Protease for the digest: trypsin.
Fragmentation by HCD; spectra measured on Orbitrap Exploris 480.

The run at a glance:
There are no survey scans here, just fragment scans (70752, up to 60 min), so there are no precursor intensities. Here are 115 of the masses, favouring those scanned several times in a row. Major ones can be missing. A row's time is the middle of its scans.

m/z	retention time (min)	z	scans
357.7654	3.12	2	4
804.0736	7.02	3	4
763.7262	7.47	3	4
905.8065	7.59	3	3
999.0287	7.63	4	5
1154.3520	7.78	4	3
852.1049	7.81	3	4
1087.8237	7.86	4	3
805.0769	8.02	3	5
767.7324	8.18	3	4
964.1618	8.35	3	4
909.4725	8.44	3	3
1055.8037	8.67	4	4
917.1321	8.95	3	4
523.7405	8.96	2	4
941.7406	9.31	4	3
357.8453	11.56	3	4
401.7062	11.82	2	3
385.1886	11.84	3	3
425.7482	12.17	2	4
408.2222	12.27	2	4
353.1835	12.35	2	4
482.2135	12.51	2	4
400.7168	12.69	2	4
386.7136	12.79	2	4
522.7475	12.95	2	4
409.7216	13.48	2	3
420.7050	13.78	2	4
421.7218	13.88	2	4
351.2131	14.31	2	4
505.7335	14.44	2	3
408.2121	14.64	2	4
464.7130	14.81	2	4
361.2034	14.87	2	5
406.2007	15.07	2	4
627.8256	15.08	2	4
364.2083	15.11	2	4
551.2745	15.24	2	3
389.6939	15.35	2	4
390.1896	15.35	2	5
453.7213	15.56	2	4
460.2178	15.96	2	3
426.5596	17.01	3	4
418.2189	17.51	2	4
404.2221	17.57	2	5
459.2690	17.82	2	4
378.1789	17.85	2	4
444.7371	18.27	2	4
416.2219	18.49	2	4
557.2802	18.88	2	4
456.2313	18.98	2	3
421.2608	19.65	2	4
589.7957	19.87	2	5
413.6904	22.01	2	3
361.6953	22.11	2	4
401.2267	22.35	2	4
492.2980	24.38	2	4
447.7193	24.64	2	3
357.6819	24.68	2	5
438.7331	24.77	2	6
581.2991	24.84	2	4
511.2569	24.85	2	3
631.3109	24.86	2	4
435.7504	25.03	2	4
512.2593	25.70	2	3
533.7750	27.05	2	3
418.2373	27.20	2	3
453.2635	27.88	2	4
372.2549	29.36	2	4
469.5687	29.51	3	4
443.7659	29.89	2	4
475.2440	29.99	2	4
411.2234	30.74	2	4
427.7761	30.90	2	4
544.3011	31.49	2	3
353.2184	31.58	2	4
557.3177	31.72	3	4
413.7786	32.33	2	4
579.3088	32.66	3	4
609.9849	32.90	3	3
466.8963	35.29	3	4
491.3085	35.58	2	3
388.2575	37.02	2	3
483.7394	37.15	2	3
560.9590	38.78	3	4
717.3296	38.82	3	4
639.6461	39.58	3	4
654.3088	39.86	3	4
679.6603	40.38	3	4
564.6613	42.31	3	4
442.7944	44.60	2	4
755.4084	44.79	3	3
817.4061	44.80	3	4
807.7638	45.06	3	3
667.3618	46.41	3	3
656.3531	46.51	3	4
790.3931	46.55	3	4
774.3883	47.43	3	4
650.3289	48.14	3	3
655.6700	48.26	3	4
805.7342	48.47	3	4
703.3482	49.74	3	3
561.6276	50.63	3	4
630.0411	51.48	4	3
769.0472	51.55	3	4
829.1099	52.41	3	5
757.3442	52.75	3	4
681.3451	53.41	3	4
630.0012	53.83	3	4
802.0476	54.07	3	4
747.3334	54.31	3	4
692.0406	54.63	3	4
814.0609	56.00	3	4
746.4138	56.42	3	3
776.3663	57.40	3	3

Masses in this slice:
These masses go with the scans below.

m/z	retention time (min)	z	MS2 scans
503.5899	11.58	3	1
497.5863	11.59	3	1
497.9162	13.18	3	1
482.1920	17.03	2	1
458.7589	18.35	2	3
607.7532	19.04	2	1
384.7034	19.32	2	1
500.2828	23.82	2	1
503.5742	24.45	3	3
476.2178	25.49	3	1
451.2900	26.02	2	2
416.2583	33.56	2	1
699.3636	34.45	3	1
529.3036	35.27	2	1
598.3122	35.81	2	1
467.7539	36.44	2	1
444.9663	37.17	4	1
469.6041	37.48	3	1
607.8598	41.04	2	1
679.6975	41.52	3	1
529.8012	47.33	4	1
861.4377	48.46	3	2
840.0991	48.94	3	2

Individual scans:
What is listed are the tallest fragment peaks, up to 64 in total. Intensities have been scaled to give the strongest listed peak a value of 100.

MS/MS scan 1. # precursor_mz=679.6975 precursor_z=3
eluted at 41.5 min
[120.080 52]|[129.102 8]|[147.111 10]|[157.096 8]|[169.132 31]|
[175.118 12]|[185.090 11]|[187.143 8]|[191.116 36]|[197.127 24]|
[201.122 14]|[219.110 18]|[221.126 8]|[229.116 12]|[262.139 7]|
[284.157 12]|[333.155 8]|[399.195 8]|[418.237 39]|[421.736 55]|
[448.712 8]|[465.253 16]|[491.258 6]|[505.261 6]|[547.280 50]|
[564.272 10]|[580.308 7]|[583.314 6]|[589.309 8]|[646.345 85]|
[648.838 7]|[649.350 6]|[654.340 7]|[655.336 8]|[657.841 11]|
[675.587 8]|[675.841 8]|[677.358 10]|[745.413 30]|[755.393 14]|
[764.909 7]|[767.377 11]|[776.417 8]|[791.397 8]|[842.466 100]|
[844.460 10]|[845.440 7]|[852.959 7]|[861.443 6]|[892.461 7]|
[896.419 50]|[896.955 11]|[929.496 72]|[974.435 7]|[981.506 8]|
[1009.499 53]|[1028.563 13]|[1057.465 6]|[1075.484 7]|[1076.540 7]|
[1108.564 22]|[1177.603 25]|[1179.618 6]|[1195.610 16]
Peak identities:
ion	m/z
y_1	175.118
y_4	418.237
y_5	547.280
y_6	646.345
y_7	745.413
y_8	842.466
y_8++	421.736
y_9	929.496
y_9++	465.253
y_10	1028.563
y_16++	852.959
b_2	219.110
b_3	333.155
b_7	767.377
b_8	896.419
b_8++	448.712
b_9	1009.499
b_10	1108.564
b_11	1195.610
a_2	191.116
a_9	981.506
internal PS-CO	157.096
internal PV-CO	169.132
internal PS	185.090
internal PV	197.127
internal VE-CO	201.122
internal VE	229.116
internal VSP	284.157
internal PSHLE	564.272
internal PSHLEI	677.358
immonium F	120.080
Ranking: {"AFNPSHLEIVSPVVEGSVR": "near certain"}

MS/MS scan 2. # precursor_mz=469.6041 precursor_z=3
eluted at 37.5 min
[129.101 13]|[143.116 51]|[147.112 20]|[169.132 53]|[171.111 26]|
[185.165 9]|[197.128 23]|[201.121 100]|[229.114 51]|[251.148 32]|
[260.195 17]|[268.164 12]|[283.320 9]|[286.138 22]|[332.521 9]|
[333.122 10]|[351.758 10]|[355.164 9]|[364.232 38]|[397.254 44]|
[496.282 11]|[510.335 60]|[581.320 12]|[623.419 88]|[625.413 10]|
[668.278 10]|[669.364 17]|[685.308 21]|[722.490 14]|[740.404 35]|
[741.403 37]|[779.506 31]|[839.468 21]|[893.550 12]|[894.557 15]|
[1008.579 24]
Peak identities:
ion	m/z
y_1	147.112
y_2	260.195
y_3	397.254
y_4	510.335
y_5	623.419
y_6	722.490
y_7	779.506
y_8	893.550
y_9	1008.579
b_2	229.114
b_3	286.138
b_7	685.308
y_1-H2O	129.101
y_9-NH3++	496.282
b_7-NH3	668.278
a_2	201.121
internal GL-CO	143.116
internal GL	171.111
internal LH	251.148
internal ILH	364.232
Ranking: {"VEGLDNGVILHLK": "near certain"}

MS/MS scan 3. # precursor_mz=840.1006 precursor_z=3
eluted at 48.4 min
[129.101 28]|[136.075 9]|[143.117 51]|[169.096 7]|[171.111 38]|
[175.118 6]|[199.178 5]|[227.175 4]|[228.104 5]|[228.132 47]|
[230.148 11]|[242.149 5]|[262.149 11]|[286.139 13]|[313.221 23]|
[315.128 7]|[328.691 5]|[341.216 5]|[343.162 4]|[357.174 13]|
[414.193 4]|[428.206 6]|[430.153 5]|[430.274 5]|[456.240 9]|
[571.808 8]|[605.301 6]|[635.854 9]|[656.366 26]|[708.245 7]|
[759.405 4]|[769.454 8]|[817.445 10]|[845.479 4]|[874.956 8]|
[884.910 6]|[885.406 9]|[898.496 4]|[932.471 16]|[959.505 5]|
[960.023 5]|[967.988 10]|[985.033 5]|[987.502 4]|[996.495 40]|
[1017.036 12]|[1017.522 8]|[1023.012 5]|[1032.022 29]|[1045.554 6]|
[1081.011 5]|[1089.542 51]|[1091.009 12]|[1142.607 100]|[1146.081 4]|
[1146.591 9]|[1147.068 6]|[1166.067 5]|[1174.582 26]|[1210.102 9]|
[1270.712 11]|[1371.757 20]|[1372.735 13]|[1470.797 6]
Peak identities: none
Ranking: none found

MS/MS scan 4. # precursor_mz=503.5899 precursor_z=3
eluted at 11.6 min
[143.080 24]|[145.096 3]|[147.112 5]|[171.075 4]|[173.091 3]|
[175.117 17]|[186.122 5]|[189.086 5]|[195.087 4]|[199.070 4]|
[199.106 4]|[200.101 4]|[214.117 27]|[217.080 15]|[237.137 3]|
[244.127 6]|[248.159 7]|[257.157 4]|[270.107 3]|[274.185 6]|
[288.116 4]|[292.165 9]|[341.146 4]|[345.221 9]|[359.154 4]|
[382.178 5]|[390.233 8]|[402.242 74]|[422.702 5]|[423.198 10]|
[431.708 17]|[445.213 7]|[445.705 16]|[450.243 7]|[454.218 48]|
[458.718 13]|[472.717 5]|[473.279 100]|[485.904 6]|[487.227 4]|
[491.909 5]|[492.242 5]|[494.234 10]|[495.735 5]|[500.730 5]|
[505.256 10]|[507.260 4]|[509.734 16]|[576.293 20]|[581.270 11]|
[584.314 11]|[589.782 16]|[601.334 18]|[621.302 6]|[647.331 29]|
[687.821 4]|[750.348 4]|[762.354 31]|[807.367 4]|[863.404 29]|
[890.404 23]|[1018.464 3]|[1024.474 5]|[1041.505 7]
Peak identities:
ion	m/z
y_1	175.117
y_2	274.185
y_3	345.221
y_4	402.242
y_5	473.279
y_6	601.334
b_2	214.117
b_4	450.243
b_5	507.260
b_7	621.302
b_8	750.348
y_2-NH3	257.157
y_6-NH3	584.314
y_12-H2O	1041.505
y_13-H2O++	589.782
b_10-H2O	890.404
b_10-H2O++	445.705
b_11-H2O	1018.464
b_11-H2O++	509.734
a_2	186.122
internal HG	195.087
internal QA	200.101
internal GET-H2O	270.107
internal GET	288.116
Ranking: {"VNVHGGGETGQAGAVR": "very likely"}

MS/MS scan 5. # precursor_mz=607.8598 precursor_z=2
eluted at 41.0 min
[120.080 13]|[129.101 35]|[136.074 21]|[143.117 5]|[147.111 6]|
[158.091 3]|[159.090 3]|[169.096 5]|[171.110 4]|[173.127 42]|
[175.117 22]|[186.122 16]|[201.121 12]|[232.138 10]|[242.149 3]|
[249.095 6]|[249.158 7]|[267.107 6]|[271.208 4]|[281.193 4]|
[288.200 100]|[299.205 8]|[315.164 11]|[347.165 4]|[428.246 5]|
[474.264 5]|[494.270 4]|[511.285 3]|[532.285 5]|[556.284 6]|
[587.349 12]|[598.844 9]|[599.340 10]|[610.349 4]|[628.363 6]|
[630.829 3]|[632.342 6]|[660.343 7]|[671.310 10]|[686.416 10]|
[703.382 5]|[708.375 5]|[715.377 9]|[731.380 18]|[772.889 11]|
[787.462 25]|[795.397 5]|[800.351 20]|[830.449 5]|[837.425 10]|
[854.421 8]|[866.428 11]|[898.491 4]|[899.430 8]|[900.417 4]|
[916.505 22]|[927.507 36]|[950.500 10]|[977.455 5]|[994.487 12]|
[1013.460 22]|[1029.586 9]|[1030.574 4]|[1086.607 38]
Peak identities:
ion	m/z
y_1	175.117
y_2	288.200
y_4	474.264
y_5	587.349
y_6	686.416
y_7	787.462
y_8	916.505
y_9	1029.586
y_10	1086.607
b_2	186.122
b_3	299.205
b_4	428.246
b_6	628.363
b_9	927.507
y_1-NH3	158.091
y_8-H2O	898.491
b_2-NH3	169.096
b_3-H2O	281.193
b_5-H2O	511.285
b_6-H2O	610.349
a_3	271.208
p-H2O++	598.844
p-NH3++	599.340
internal GI-CO	143.117
internal GI	171.110
Ranking: {"KGIETVLADLR": "near certain"}
Likely also present: SINVEDYFAR, 2+, precursor 607.30. Ions: b_2 201.121, b_3 315.164, y_4 556.284, y_5 671.310, y_6 800.351, y_8 1013.460

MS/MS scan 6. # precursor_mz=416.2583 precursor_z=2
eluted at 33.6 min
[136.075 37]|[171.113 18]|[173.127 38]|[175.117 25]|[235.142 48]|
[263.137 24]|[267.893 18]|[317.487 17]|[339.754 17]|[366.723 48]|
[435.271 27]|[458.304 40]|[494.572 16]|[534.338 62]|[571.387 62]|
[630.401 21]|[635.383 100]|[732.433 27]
Peak identities:
ion	m/z
y_1	175.117
y_3	435.271
y_4	534.338
y_5	635.383
y_6	732.433
y_6++	366.723
Ranking: {"VPTVFLR": "near certain"}

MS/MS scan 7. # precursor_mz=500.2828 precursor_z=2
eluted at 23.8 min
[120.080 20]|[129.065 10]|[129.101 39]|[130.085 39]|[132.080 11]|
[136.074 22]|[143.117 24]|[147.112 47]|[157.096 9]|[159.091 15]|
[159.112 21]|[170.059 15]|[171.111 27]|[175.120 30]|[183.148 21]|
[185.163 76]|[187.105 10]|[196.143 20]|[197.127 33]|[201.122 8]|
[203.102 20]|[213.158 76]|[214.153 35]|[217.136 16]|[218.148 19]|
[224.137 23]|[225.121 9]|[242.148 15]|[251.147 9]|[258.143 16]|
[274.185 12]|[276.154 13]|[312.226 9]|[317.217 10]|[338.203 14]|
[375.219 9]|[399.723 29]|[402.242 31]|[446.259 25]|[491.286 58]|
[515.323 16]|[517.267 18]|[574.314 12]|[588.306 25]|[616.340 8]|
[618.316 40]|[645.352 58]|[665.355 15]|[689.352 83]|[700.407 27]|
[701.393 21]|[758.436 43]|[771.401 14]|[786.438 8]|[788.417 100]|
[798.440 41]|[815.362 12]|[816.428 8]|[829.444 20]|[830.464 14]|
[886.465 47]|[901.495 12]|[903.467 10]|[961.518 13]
Peak identities:
ion	m/z
y_1	175.120
y_2	274.185
y_3	402.242
y_4	515.323
y_6	700.407
y_7	829.444
y_8	886.465
b_2	171.111
a_2	143.117
Ranking: {"LGEGQLQVR": "near certain"}

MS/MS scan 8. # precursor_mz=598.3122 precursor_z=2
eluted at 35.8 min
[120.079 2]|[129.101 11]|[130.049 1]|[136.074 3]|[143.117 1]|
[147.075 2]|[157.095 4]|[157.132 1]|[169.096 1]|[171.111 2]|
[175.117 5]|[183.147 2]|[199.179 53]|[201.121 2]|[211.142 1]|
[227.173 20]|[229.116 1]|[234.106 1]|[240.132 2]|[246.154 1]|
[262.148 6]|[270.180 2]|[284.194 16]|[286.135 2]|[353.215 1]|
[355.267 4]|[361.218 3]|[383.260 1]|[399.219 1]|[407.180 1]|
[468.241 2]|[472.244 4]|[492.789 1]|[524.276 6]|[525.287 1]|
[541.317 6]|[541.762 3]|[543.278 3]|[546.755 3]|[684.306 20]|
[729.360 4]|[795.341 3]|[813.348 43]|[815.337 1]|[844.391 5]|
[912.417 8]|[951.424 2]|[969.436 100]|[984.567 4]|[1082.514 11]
Peak identities: none
Ranking: unassigned

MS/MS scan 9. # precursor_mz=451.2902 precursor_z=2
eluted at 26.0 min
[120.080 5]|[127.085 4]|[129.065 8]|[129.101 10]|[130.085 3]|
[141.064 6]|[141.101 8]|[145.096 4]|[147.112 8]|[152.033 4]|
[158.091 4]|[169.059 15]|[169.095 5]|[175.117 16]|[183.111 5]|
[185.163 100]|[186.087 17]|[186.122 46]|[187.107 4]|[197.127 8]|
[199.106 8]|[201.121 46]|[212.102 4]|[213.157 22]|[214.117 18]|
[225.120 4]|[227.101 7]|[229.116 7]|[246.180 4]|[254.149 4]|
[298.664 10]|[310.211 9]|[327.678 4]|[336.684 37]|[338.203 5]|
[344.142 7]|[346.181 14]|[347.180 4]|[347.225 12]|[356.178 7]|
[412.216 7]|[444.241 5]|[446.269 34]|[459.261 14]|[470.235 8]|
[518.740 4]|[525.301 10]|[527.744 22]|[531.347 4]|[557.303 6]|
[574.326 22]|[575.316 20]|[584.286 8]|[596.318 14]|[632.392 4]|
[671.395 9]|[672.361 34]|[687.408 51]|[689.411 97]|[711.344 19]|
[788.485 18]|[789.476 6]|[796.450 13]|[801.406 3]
Peak identities:
ion	m/z
y_1	147.112
y_2	246.180
y_3	347.225
y_5	531.347
y_6	632.392
y_7	689.411
y_8	788.485
b_2	213.157
y_1-H2O	129.101
y_1-NH3	130.085
y_7-H2O	671.395
a_2	185.163
Ranking: {"LVGTAITVK": "near certain"}

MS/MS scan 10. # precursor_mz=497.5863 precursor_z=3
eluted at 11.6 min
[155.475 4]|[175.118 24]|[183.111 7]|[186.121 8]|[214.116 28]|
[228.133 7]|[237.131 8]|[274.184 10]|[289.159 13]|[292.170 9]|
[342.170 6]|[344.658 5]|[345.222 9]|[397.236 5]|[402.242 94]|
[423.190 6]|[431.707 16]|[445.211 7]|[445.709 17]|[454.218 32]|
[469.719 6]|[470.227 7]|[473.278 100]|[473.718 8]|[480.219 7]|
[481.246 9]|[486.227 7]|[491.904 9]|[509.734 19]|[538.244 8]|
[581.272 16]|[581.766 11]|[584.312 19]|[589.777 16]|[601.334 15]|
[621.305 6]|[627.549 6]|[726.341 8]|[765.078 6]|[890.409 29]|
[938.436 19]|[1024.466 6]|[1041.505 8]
Compared with scan 4, the neutral mass is about 18.01 Da lighter. Recurring here: that scan's b_2, b_7, y_1, y_2, y_3, y_4, y_5 and y_6.
Peak identities:
ion	m/z
y_1	175.118
y_2	274.184
y_3	345.222
y_4	402.242
y_5	473.278
y_6	601.334
y_12	1041.505
y_13++	589.777
b_2	214.116
b_7	621.305
b_10	890.409
b_10++	445.709
b_11++	509.734
y_6-NH3	584.312
y_12-NH3	1024.466
y_13-NH3++	581.272
a_2	186.121
p-NH3+++	491.904
internal GAV	228.133
internal VH	237.131
Ranking: {"VNVHGGGET(-18.01)GQAGAVR": "toss-up", "VNVHGGGE(-18.01)TGQAGAVR": "long shot"}
The peaks do not settle the modification site.

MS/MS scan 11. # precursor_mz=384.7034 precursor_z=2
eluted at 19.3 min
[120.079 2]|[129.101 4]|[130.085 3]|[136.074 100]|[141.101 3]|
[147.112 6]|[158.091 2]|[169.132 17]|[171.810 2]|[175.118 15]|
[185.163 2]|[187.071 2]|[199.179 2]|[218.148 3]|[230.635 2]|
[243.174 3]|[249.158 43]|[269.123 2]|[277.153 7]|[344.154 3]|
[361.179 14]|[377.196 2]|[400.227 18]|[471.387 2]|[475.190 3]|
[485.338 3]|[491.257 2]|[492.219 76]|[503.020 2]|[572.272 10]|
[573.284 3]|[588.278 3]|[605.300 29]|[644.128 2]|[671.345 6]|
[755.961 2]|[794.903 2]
Peak identities: none
Ranking: unknown

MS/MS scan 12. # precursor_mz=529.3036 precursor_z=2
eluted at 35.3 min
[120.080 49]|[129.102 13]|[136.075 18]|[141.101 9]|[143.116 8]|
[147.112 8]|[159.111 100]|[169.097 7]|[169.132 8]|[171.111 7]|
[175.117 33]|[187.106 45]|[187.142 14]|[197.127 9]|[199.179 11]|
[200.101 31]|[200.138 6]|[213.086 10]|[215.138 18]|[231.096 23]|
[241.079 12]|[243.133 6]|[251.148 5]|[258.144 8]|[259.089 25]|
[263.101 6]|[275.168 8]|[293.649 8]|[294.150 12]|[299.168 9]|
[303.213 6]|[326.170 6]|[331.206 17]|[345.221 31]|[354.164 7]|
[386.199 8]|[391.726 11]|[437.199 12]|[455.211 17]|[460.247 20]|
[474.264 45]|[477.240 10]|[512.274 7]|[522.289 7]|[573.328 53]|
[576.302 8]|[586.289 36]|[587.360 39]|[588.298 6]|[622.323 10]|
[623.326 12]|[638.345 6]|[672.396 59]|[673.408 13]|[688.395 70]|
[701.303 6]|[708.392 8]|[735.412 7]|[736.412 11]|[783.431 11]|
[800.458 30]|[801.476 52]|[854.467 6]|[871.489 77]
Peak identities:
ion	m/z
y_1	175.117
y_3	331.206
y_4	460.247
y_5	573.328
y_6	672.396
y_7	800.458
y_8	871.489
b_2	187.106
b_3	258.144
b_4	386.199
y_7-NH3	783.431
y_7-H2O++	391.726
y_8-NH3	854.467
b_2-H2O	169.097
a_2	159.111
internal VAQ	299.168
Ranking: {"SVAQVLEGVR": "near certain"}
Likely also present: EELTLEGIR, 2+, precursor 530.29. Ions: b_2 259.089, y_3 345.221, y_4 474.264, y_6 688.395, y_7 801.476

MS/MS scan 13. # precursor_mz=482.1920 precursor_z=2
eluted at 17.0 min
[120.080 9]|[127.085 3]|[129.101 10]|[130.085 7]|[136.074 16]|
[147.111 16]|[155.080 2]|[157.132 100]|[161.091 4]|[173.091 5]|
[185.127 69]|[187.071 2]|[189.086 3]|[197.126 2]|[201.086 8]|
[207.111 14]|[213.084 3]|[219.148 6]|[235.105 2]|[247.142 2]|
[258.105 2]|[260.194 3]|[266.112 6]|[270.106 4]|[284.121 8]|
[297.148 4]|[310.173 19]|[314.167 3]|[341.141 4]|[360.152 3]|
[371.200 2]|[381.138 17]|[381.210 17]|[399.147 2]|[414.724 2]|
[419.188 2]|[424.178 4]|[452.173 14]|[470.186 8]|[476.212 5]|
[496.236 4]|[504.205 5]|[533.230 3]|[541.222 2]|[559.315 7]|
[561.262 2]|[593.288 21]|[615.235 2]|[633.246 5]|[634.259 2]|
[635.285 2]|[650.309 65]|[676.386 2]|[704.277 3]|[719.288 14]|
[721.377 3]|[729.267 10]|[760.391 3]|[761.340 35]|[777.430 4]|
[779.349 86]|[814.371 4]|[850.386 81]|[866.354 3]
Peak identities: none
Ranking: none found

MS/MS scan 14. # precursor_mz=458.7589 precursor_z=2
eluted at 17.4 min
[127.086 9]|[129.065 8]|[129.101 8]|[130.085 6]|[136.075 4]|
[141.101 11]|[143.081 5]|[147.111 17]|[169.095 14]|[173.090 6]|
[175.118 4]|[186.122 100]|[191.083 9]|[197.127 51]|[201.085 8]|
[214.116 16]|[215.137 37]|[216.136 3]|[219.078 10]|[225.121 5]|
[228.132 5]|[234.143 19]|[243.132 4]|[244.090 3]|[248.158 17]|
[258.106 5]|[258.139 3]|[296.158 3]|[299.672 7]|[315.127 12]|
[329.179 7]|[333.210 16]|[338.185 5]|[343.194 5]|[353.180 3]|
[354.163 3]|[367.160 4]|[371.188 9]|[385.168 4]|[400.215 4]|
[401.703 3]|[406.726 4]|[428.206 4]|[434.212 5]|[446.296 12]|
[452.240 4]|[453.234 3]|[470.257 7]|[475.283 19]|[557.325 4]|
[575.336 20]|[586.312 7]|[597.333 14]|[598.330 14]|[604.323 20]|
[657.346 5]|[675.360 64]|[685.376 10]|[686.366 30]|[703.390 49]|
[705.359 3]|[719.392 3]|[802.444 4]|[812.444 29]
Peak identities:
ion	m/z
y_1	147.111
y_2	234.143
y_3	333.210
y_4	446.296
y_5	575.336
y_6	703.390
b_2	214.116
y_1-H2O	129.101
y_1-NH3	130.085
y_2-H2O	216.136
y_4-NH3++	215.137
y_5-H2O	557.325
y_6-H2O	685.376
y_6-NH3	686.366
y_6-H2O++	343.194
a_2	186.122
internal EI-H2O	225.121
internal VQ	228.132
internal EI	243.132
internal QE	258.106
internal QEI-H2O	353.180
internal QEI	371.188
internal VQEI	470.257
Ranking: {"NVQEIVSK": "near certain"}

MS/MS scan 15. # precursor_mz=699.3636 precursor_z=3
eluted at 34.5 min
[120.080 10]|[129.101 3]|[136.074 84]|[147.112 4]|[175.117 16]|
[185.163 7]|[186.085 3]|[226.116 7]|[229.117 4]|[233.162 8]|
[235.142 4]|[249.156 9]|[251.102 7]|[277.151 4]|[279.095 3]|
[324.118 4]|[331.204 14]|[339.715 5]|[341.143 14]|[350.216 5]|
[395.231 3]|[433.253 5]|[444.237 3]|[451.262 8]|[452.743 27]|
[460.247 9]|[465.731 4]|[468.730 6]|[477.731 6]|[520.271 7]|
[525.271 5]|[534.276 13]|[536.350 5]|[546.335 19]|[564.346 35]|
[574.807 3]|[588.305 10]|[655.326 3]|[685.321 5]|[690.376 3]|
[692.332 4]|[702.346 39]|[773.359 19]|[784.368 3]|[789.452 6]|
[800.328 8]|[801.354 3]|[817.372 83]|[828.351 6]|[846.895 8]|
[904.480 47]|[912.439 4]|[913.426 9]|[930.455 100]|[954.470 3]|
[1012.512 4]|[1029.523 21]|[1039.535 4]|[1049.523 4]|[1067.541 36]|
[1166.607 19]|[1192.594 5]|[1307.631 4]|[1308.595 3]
Peak identities:
ion	m/z
y_1	175.117
y_3	331.204
y_4	460.247
y_5	588.305
y_6	702.346
y_7	817.372
y_8	930.455
y_8++	465.731
y_9	1029.523
y_10	1192.594
b_3	350.216
b_4	451.262
b_5	564.346
b_7	789.452
b_7++	395.231
b_8	904.480
b_8++	452.743
b_9	1067.541
b_9++	534.276
b_10	1166.607
y_6-NH3	685.321
y_8-H2O	912.439
y_8-NH3	913.426
b_4-H2O	433.253
b_5-H2O	546.335
b_9-H2O	1049.523
b_9-H2O++	525.271
b_10-H2O++	574.807
a_2	185.163
a_5	536.350
internal PQ	226.116
internal ID	229.117
internal DY-CO	251.102
internal DY	279.095
internal PQD	341.143
immonium Y	136.074
Ranking: {"VLHTLPQDYVIDNQEGVR": "near certain"}

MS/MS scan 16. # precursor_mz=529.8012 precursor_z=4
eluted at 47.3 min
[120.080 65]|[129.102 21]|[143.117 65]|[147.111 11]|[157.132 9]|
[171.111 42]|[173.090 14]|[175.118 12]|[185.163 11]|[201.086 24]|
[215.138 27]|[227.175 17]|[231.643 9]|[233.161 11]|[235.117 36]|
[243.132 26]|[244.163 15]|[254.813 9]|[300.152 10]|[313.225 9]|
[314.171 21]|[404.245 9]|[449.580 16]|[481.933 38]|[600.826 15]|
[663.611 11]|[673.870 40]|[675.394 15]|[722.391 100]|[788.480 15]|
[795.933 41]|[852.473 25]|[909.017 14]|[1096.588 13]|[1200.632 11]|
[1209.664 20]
Peak identities:
ion	m/z
y_1	147.111
y_2	244.163
y_9	1096.588
y_10	1209.664
y_11++	673.870
y_11+++	449.580
y_12++	722.391
y_12+++	481.933
y_13++	795.933
y_14++	852.473
y_15++	909.017
b_2	171.111
b_3	300.152
y_1-H2O	129.102
a_2	143.117
internal AE-CO	173.090
internal AE	201.086
internal EL-CO	215.138
internal LL	227.175
internal PH	235.117
internal EL	243.132
immonium F	120.080
Ranking: {"VAELLFPHLDIERPELPK": "near certain"}

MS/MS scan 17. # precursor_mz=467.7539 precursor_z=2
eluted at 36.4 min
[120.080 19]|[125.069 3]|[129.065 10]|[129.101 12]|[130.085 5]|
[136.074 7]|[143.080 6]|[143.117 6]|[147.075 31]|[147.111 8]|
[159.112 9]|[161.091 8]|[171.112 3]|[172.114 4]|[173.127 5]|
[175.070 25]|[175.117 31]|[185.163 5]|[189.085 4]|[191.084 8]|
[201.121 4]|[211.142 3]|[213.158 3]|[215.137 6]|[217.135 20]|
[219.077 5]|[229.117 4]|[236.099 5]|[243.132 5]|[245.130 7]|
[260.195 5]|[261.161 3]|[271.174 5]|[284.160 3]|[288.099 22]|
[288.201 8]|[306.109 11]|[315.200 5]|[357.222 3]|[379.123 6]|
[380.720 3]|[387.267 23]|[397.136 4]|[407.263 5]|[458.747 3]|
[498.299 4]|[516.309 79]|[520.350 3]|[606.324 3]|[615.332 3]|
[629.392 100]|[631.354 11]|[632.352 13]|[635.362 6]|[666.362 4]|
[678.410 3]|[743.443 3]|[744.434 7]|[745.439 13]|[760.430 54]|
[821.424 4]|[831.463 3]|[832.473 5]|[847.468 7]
Peak identities:
ion	m/z
y_1	175.117
y_2	288.201
y_3	387.267
y_4	516.309
y_5	629.392
y_5++	315.200
y_6	760.430
y_6++	380.720
y_7	847.468
b_2	175.070
b_3	306.109
y_2-NH3	271.174
y_4-H2O	498.299
b_3-H2O	288.099
a_2	147.075
p-H2O++	458.747
internal VL-CO	185.163
internal SM-CO	191.084
internal EV-CO	201.121
internal VL	213.158
internal LE-CO	215.137
internal ML-CO	217.135
internal SM	219.077
internal EV	229.117
internal LE	243.132
internal ML	245.130
Ranking: {"SSMLEVLR": "near certain"}

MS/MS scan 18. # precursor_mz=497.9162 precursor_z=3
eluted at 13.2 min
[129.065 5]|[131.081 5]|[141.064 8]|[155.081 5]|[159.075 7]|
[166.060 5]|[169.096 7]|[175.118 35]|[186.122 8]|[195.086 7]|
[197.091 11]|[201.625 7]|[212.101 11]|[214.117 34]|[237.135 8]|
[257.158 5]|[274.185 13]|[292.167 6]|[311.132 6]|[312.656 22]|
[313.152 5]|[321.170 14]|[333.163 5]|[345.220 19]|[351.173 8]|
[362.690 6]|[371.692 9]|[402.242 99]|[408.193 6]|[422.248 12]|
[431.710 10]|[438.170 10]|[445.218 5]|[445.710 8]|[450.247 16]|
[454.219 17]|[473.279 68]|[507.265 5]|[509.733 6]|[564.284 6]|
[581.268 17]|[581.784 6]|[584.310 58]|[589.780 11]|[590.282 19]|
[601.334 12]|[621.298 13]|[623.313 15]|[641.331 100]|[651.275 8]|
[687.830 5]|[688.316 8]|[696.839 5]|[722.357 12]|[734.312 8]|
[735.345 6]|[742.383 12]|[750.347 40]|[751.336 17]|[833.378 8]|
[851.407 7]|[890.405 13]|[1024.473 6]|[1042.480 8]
Relative to scan 4, this peptide measures about 17.02 Da lighter. Shared peaks include scan 4's b_5, b_7, b_8, y_1, y_2, y_3, y_4 and y_5. Shifted by that mass: that scan's y_6 to 584.310.
Peak identities:
ion	m/z
y_1	175.118
y_2	274.185
y_3	345.220
y_4	402.242
y_4++	201.625
y_5	473.279
y_6	584.310
y_7	641.331
y_7++	321.170
y_8	742.383
y_8++	371.692
y_12	1042.480
b_2	214.117
b_4	450.247
b_5	507.265
b_6	564.284
b_7	621.298
b_8	750.347
y_2-NH3	257.158
y_7-NH3++	312.656
y_8-H2O++	362.690
y_12-H2O	1024.473
y_13-H2O++	581.268
y_15-H2O++	687.830
y_15-NH3++	688.316
b_2-NH3	197.091
b_9-H2O	833.378
b_10-H2O	890.405
b_10-H2O++	445.710
a_2	186.122
a_4	422.248
internal AG	129.065
internal TG-CO	131.081
internal TG-H2O	141.064
internal TG	159.075
internal HG	195.086
internal VH	237.135
internal Q(-17.03)AGA	311.132
internal NVH	351.173
internal NVHG	408.193
Ranking: {"VNVHGGGETGQ(-17.03)AGAVR": "likely"}

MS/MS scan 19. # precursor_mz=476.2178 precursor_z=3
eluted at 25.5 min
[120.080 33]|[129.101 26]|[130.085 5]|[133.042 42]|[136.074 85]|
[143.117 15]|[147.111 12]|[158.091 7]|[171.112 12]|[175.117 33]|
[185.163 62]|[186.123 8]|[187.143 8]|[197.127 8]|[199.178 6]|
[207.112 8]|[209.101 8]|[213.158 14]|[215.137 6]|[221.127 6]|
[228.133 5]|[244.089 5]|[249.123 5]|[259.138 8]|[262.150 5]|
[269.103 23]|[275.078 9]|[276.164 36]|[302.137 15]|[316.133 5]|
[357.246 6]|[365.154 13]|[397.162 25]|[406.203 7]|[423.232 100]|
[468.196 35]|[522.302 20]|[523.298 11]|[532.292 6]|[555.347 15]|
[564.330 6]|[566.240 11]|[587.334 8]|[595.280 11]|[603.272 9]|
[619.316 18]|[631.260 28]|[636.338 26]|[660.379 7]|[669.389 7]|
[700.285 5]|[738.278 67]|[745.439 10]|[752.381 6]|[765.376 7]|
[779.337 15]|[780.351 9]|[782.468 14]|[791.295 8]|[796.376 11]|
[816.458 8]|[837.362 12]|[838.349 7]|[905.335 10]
Peak identities:
ion	m/z
y_1	175.117
y_2	276.164
y_3	423.232
y_4	522.302
y_5	636.338
y_6	796.376
b_2	269.103
b_3	397.162
b_4	468.196
b_5	631.260
b_5++	316.133
b_6	791.295
b_7	905.335
y_1-NH3	158.091
y_2-NH3	259.138
y_3-NH3	406.203
y_5-NH3	619.316
y_6-NH3	779.337
internal FT-CO	221.127
internal FT	249.123
internal C(+57.02)N	275.078
immonium F	120.080
immonium C(cam)	133.042
immonium Y	136.074
Ranking: {"MHQAYC(+57.02)NVFTR": "near certain"}

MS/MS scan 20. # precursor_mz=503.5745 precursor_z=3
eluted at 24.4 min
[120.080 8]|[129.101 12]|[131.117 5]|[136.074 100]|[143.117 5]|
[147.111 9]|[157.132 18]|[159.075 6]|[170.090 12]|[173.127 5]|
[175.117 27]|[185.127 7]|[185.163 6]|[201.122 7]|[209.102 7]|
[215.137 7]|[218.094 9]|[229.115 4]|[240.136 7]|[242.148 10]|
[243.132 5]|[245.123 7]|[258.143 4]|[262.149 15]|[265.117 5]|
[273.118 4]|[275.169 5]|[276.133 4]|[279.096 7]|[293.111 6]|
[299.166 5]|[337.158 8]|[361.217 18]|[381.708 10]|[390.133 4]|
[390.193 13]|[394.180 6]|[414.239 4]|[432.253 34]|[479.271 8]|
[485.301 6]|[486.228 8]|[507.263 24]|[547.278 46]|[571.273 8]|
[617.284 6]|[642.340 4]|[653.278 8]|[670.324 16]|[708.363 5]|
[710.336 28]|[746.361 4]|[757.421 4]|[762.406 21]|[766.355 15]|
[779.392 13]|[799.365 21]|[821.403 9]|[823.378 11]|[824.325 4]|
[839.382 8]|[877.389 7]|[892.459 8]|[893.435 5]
Peak identities:
ion	m/z
y_1	175.117
y_2	262.149
y_3	361.217
y_4	432.253
y_5	547.278
y_6	710.336
y_7	839.382
b_2	209.102
b_3	337.158
b_4	394.180
b_5	507.263
b_6	670.324
b_7	799.365
y_2-NH3	245.123
y_4-H2O	414.239
a_5	479.271
internal AVS	258.143
internal YE-CO	265.117
internal YD	279.096
internal YE	293.111
immonium Y	136.074
Ranking: {"AHQGLYEYDAVSR": "near certain"}

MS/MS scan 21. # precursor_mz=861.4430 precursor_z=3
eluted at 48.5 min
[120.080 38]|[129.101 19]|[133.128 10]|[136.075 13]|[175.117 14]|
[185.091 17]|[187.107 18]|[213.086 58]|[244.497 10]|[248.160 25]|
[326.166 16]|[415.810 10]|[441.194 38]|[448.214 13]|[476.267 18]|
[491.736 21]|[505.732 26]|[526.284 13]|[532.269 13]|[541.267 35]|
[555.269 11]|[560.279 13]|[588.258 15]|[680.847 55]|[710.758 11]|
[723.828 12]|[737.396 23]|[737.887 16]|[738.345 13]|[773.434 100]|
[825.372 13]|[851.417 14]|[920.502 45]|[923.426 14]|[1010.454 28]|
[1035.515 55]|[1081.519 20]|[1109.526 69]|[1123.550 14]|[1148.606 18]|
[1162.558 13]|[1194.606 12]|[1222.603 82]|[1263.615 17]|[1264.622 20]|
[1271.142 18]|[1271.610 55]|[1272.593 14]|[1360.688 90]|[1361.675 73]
Peak identities:
ion	m/z
y_2	248.160
y_4	476.267
y_7	773.434
y_8	920.502
y_9	1035.515
y_10	1148.606
y_11	1263.615
y_12	1360.688
y_12++	680.847
y_13++	737.396
b_2	187.107
b_8	825.372
b_10	1010.454
b_10++	505.732
b_11	1109.526
b_11++	555.269
b_12	1222.603
y_1-H2O	129.101
a_12	1194.606
internal PS	185.091
internal PD	213.086
internal LPD	326.166
internal PDID	441.194
internal PSIID	526.284
internal PDIDF	588.258
immonium F	120.080
y_11 13C	1264.622
Ranking: {"VSGQSTQHQGVLPDIDFPSIIDTK": "very likely"}

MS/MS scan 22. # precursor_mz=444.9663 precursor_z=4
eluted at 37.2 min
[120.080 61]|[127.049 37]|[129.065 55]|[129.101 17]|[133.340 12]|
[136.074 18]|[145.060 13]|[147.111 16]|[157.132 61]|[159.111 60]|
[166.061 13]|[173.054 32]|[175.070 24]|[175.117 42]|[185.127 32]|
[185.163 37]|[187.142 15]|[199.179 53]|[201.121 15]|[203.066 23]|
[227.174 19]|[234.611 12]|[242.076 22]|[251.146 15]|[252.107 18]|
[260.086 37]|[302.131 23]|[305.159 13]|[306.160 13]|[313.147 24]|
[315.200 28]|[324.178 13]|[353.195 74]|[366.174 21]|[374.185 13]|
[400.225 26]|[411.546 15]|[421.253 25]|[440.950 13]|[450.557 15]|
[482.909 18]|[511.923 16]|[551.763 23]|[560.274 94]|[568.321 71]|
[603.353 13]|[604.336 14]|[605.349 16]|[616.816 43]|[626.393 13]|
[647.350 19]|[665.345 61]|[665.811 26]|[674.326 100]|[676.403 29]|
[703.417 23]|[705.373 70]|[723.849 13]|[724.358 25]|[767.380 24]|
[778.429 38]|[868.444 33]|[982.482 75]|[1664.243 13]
Peak identities:
ion	m/z
y_1	175.117
y_3	421.253
y_4	568.321
y_5	705.373
y_5++	353.195
y_6	868.444
y_7	982.482
y_8++	560.274
y_9++	616.816
y_9+++	411.546
y_10++	674.326
y_11+++	482.909
y_12++	767.380
y_12+++	511.923
b_2	129.065
y_2-NH3	305.159
y_8-NH3++	551.763
y_10-NH3++	665.811
internal GD-CO	145.060
internal GD	173.054
internal DS-CO	175.070
internal DS	203.066
internal GDS-H2O	242.076
internal IH	251.146
internal HN	252.107
internal GDS	260.086
internal DSV	302.131
internal DIH	366.174
immonium F	120.080
immonium Y	136.074
Ranking: {"AGDSVDIHNYHFVFR": "near certain"}

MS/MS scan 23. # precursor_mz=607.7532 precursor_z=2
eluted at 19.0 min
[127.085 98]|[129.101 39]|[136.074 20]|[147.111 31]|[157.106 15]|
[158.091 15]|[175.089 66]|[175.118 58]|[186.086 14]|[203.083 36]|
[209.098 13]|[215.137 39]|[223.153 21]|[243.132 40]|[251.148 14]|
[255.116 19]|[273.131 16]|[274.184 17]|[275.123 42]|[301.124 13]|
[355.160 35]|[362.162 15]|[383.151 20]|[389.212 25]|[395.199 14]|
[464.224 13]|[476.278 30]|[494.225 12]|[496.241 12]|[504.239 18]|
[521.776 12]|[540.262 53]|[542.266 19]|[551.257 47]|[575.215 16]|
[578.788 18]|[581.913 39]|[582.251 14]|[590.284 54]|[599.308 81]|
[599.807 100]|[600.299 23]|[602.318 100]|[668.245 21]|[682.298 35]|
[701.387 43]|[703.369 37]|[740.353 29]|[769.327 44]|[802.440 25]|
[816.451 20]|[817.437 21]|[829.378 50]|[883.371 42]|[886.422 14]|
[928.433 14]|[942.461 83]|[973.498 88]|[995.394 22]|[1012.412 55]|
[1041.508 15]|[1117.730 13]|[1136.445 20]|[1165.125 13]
Peak identities:
ion	m/z
y_1	175.118
y_4	464.224
y_5	551.257
y_6	682.298
y_7	769.327
y_8	883.371
y_9	1012.412
b_2	203.083
y_1-H2O	157.106
y_1-NH3	158.091
y_9-NH3	995.394
a_2	175.089
Ranking: {"AMENSMSTGMR": "near certain"}

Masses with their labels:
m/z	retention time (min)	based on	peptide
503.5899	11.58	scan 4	VNVHGGGETGQAGAVR
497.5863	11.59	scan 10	VNVHGGGET(-18.01)GQAGAVR (site uncertain)
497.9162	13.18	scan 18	VNVHGGGETGQ(-17.03)AGAVR (uncertain)
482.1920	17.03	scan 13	not assigned
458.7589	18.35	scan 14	NVQEIVSK
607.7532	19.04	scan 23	AMENSMSTGMR
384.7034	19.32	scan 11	not assigned
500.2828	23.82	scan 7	LGEGQLQVR
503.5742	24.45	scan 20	AHQGLYEYDAVSR
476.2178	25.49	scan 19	MHQAYC(+57.02)NVFTR
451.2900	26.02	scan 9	LVGTAITVK
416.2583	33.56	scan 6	VPTVFLR
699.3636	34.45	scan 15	VLHTLPQDYVIDNQEGVR
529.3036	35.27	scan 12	SVAQVLEGVR
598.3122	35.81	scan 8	not assigned
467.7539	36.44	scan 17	SSMLEVLR
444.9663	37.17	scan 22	AGDSVDIHNYHFVFR
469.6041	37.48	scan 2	VEGLDNGVILHLK
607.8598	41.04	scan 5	KGIETVLADLR
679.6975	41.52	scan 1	AFNPSHLEIVSPVVEGSVR
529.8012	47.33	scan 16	VAELLFPHLDIERPELPK
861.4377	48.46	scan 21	VSGQSTQHQGVLPDIDFPSIIDTK
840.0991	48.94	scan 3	not assigned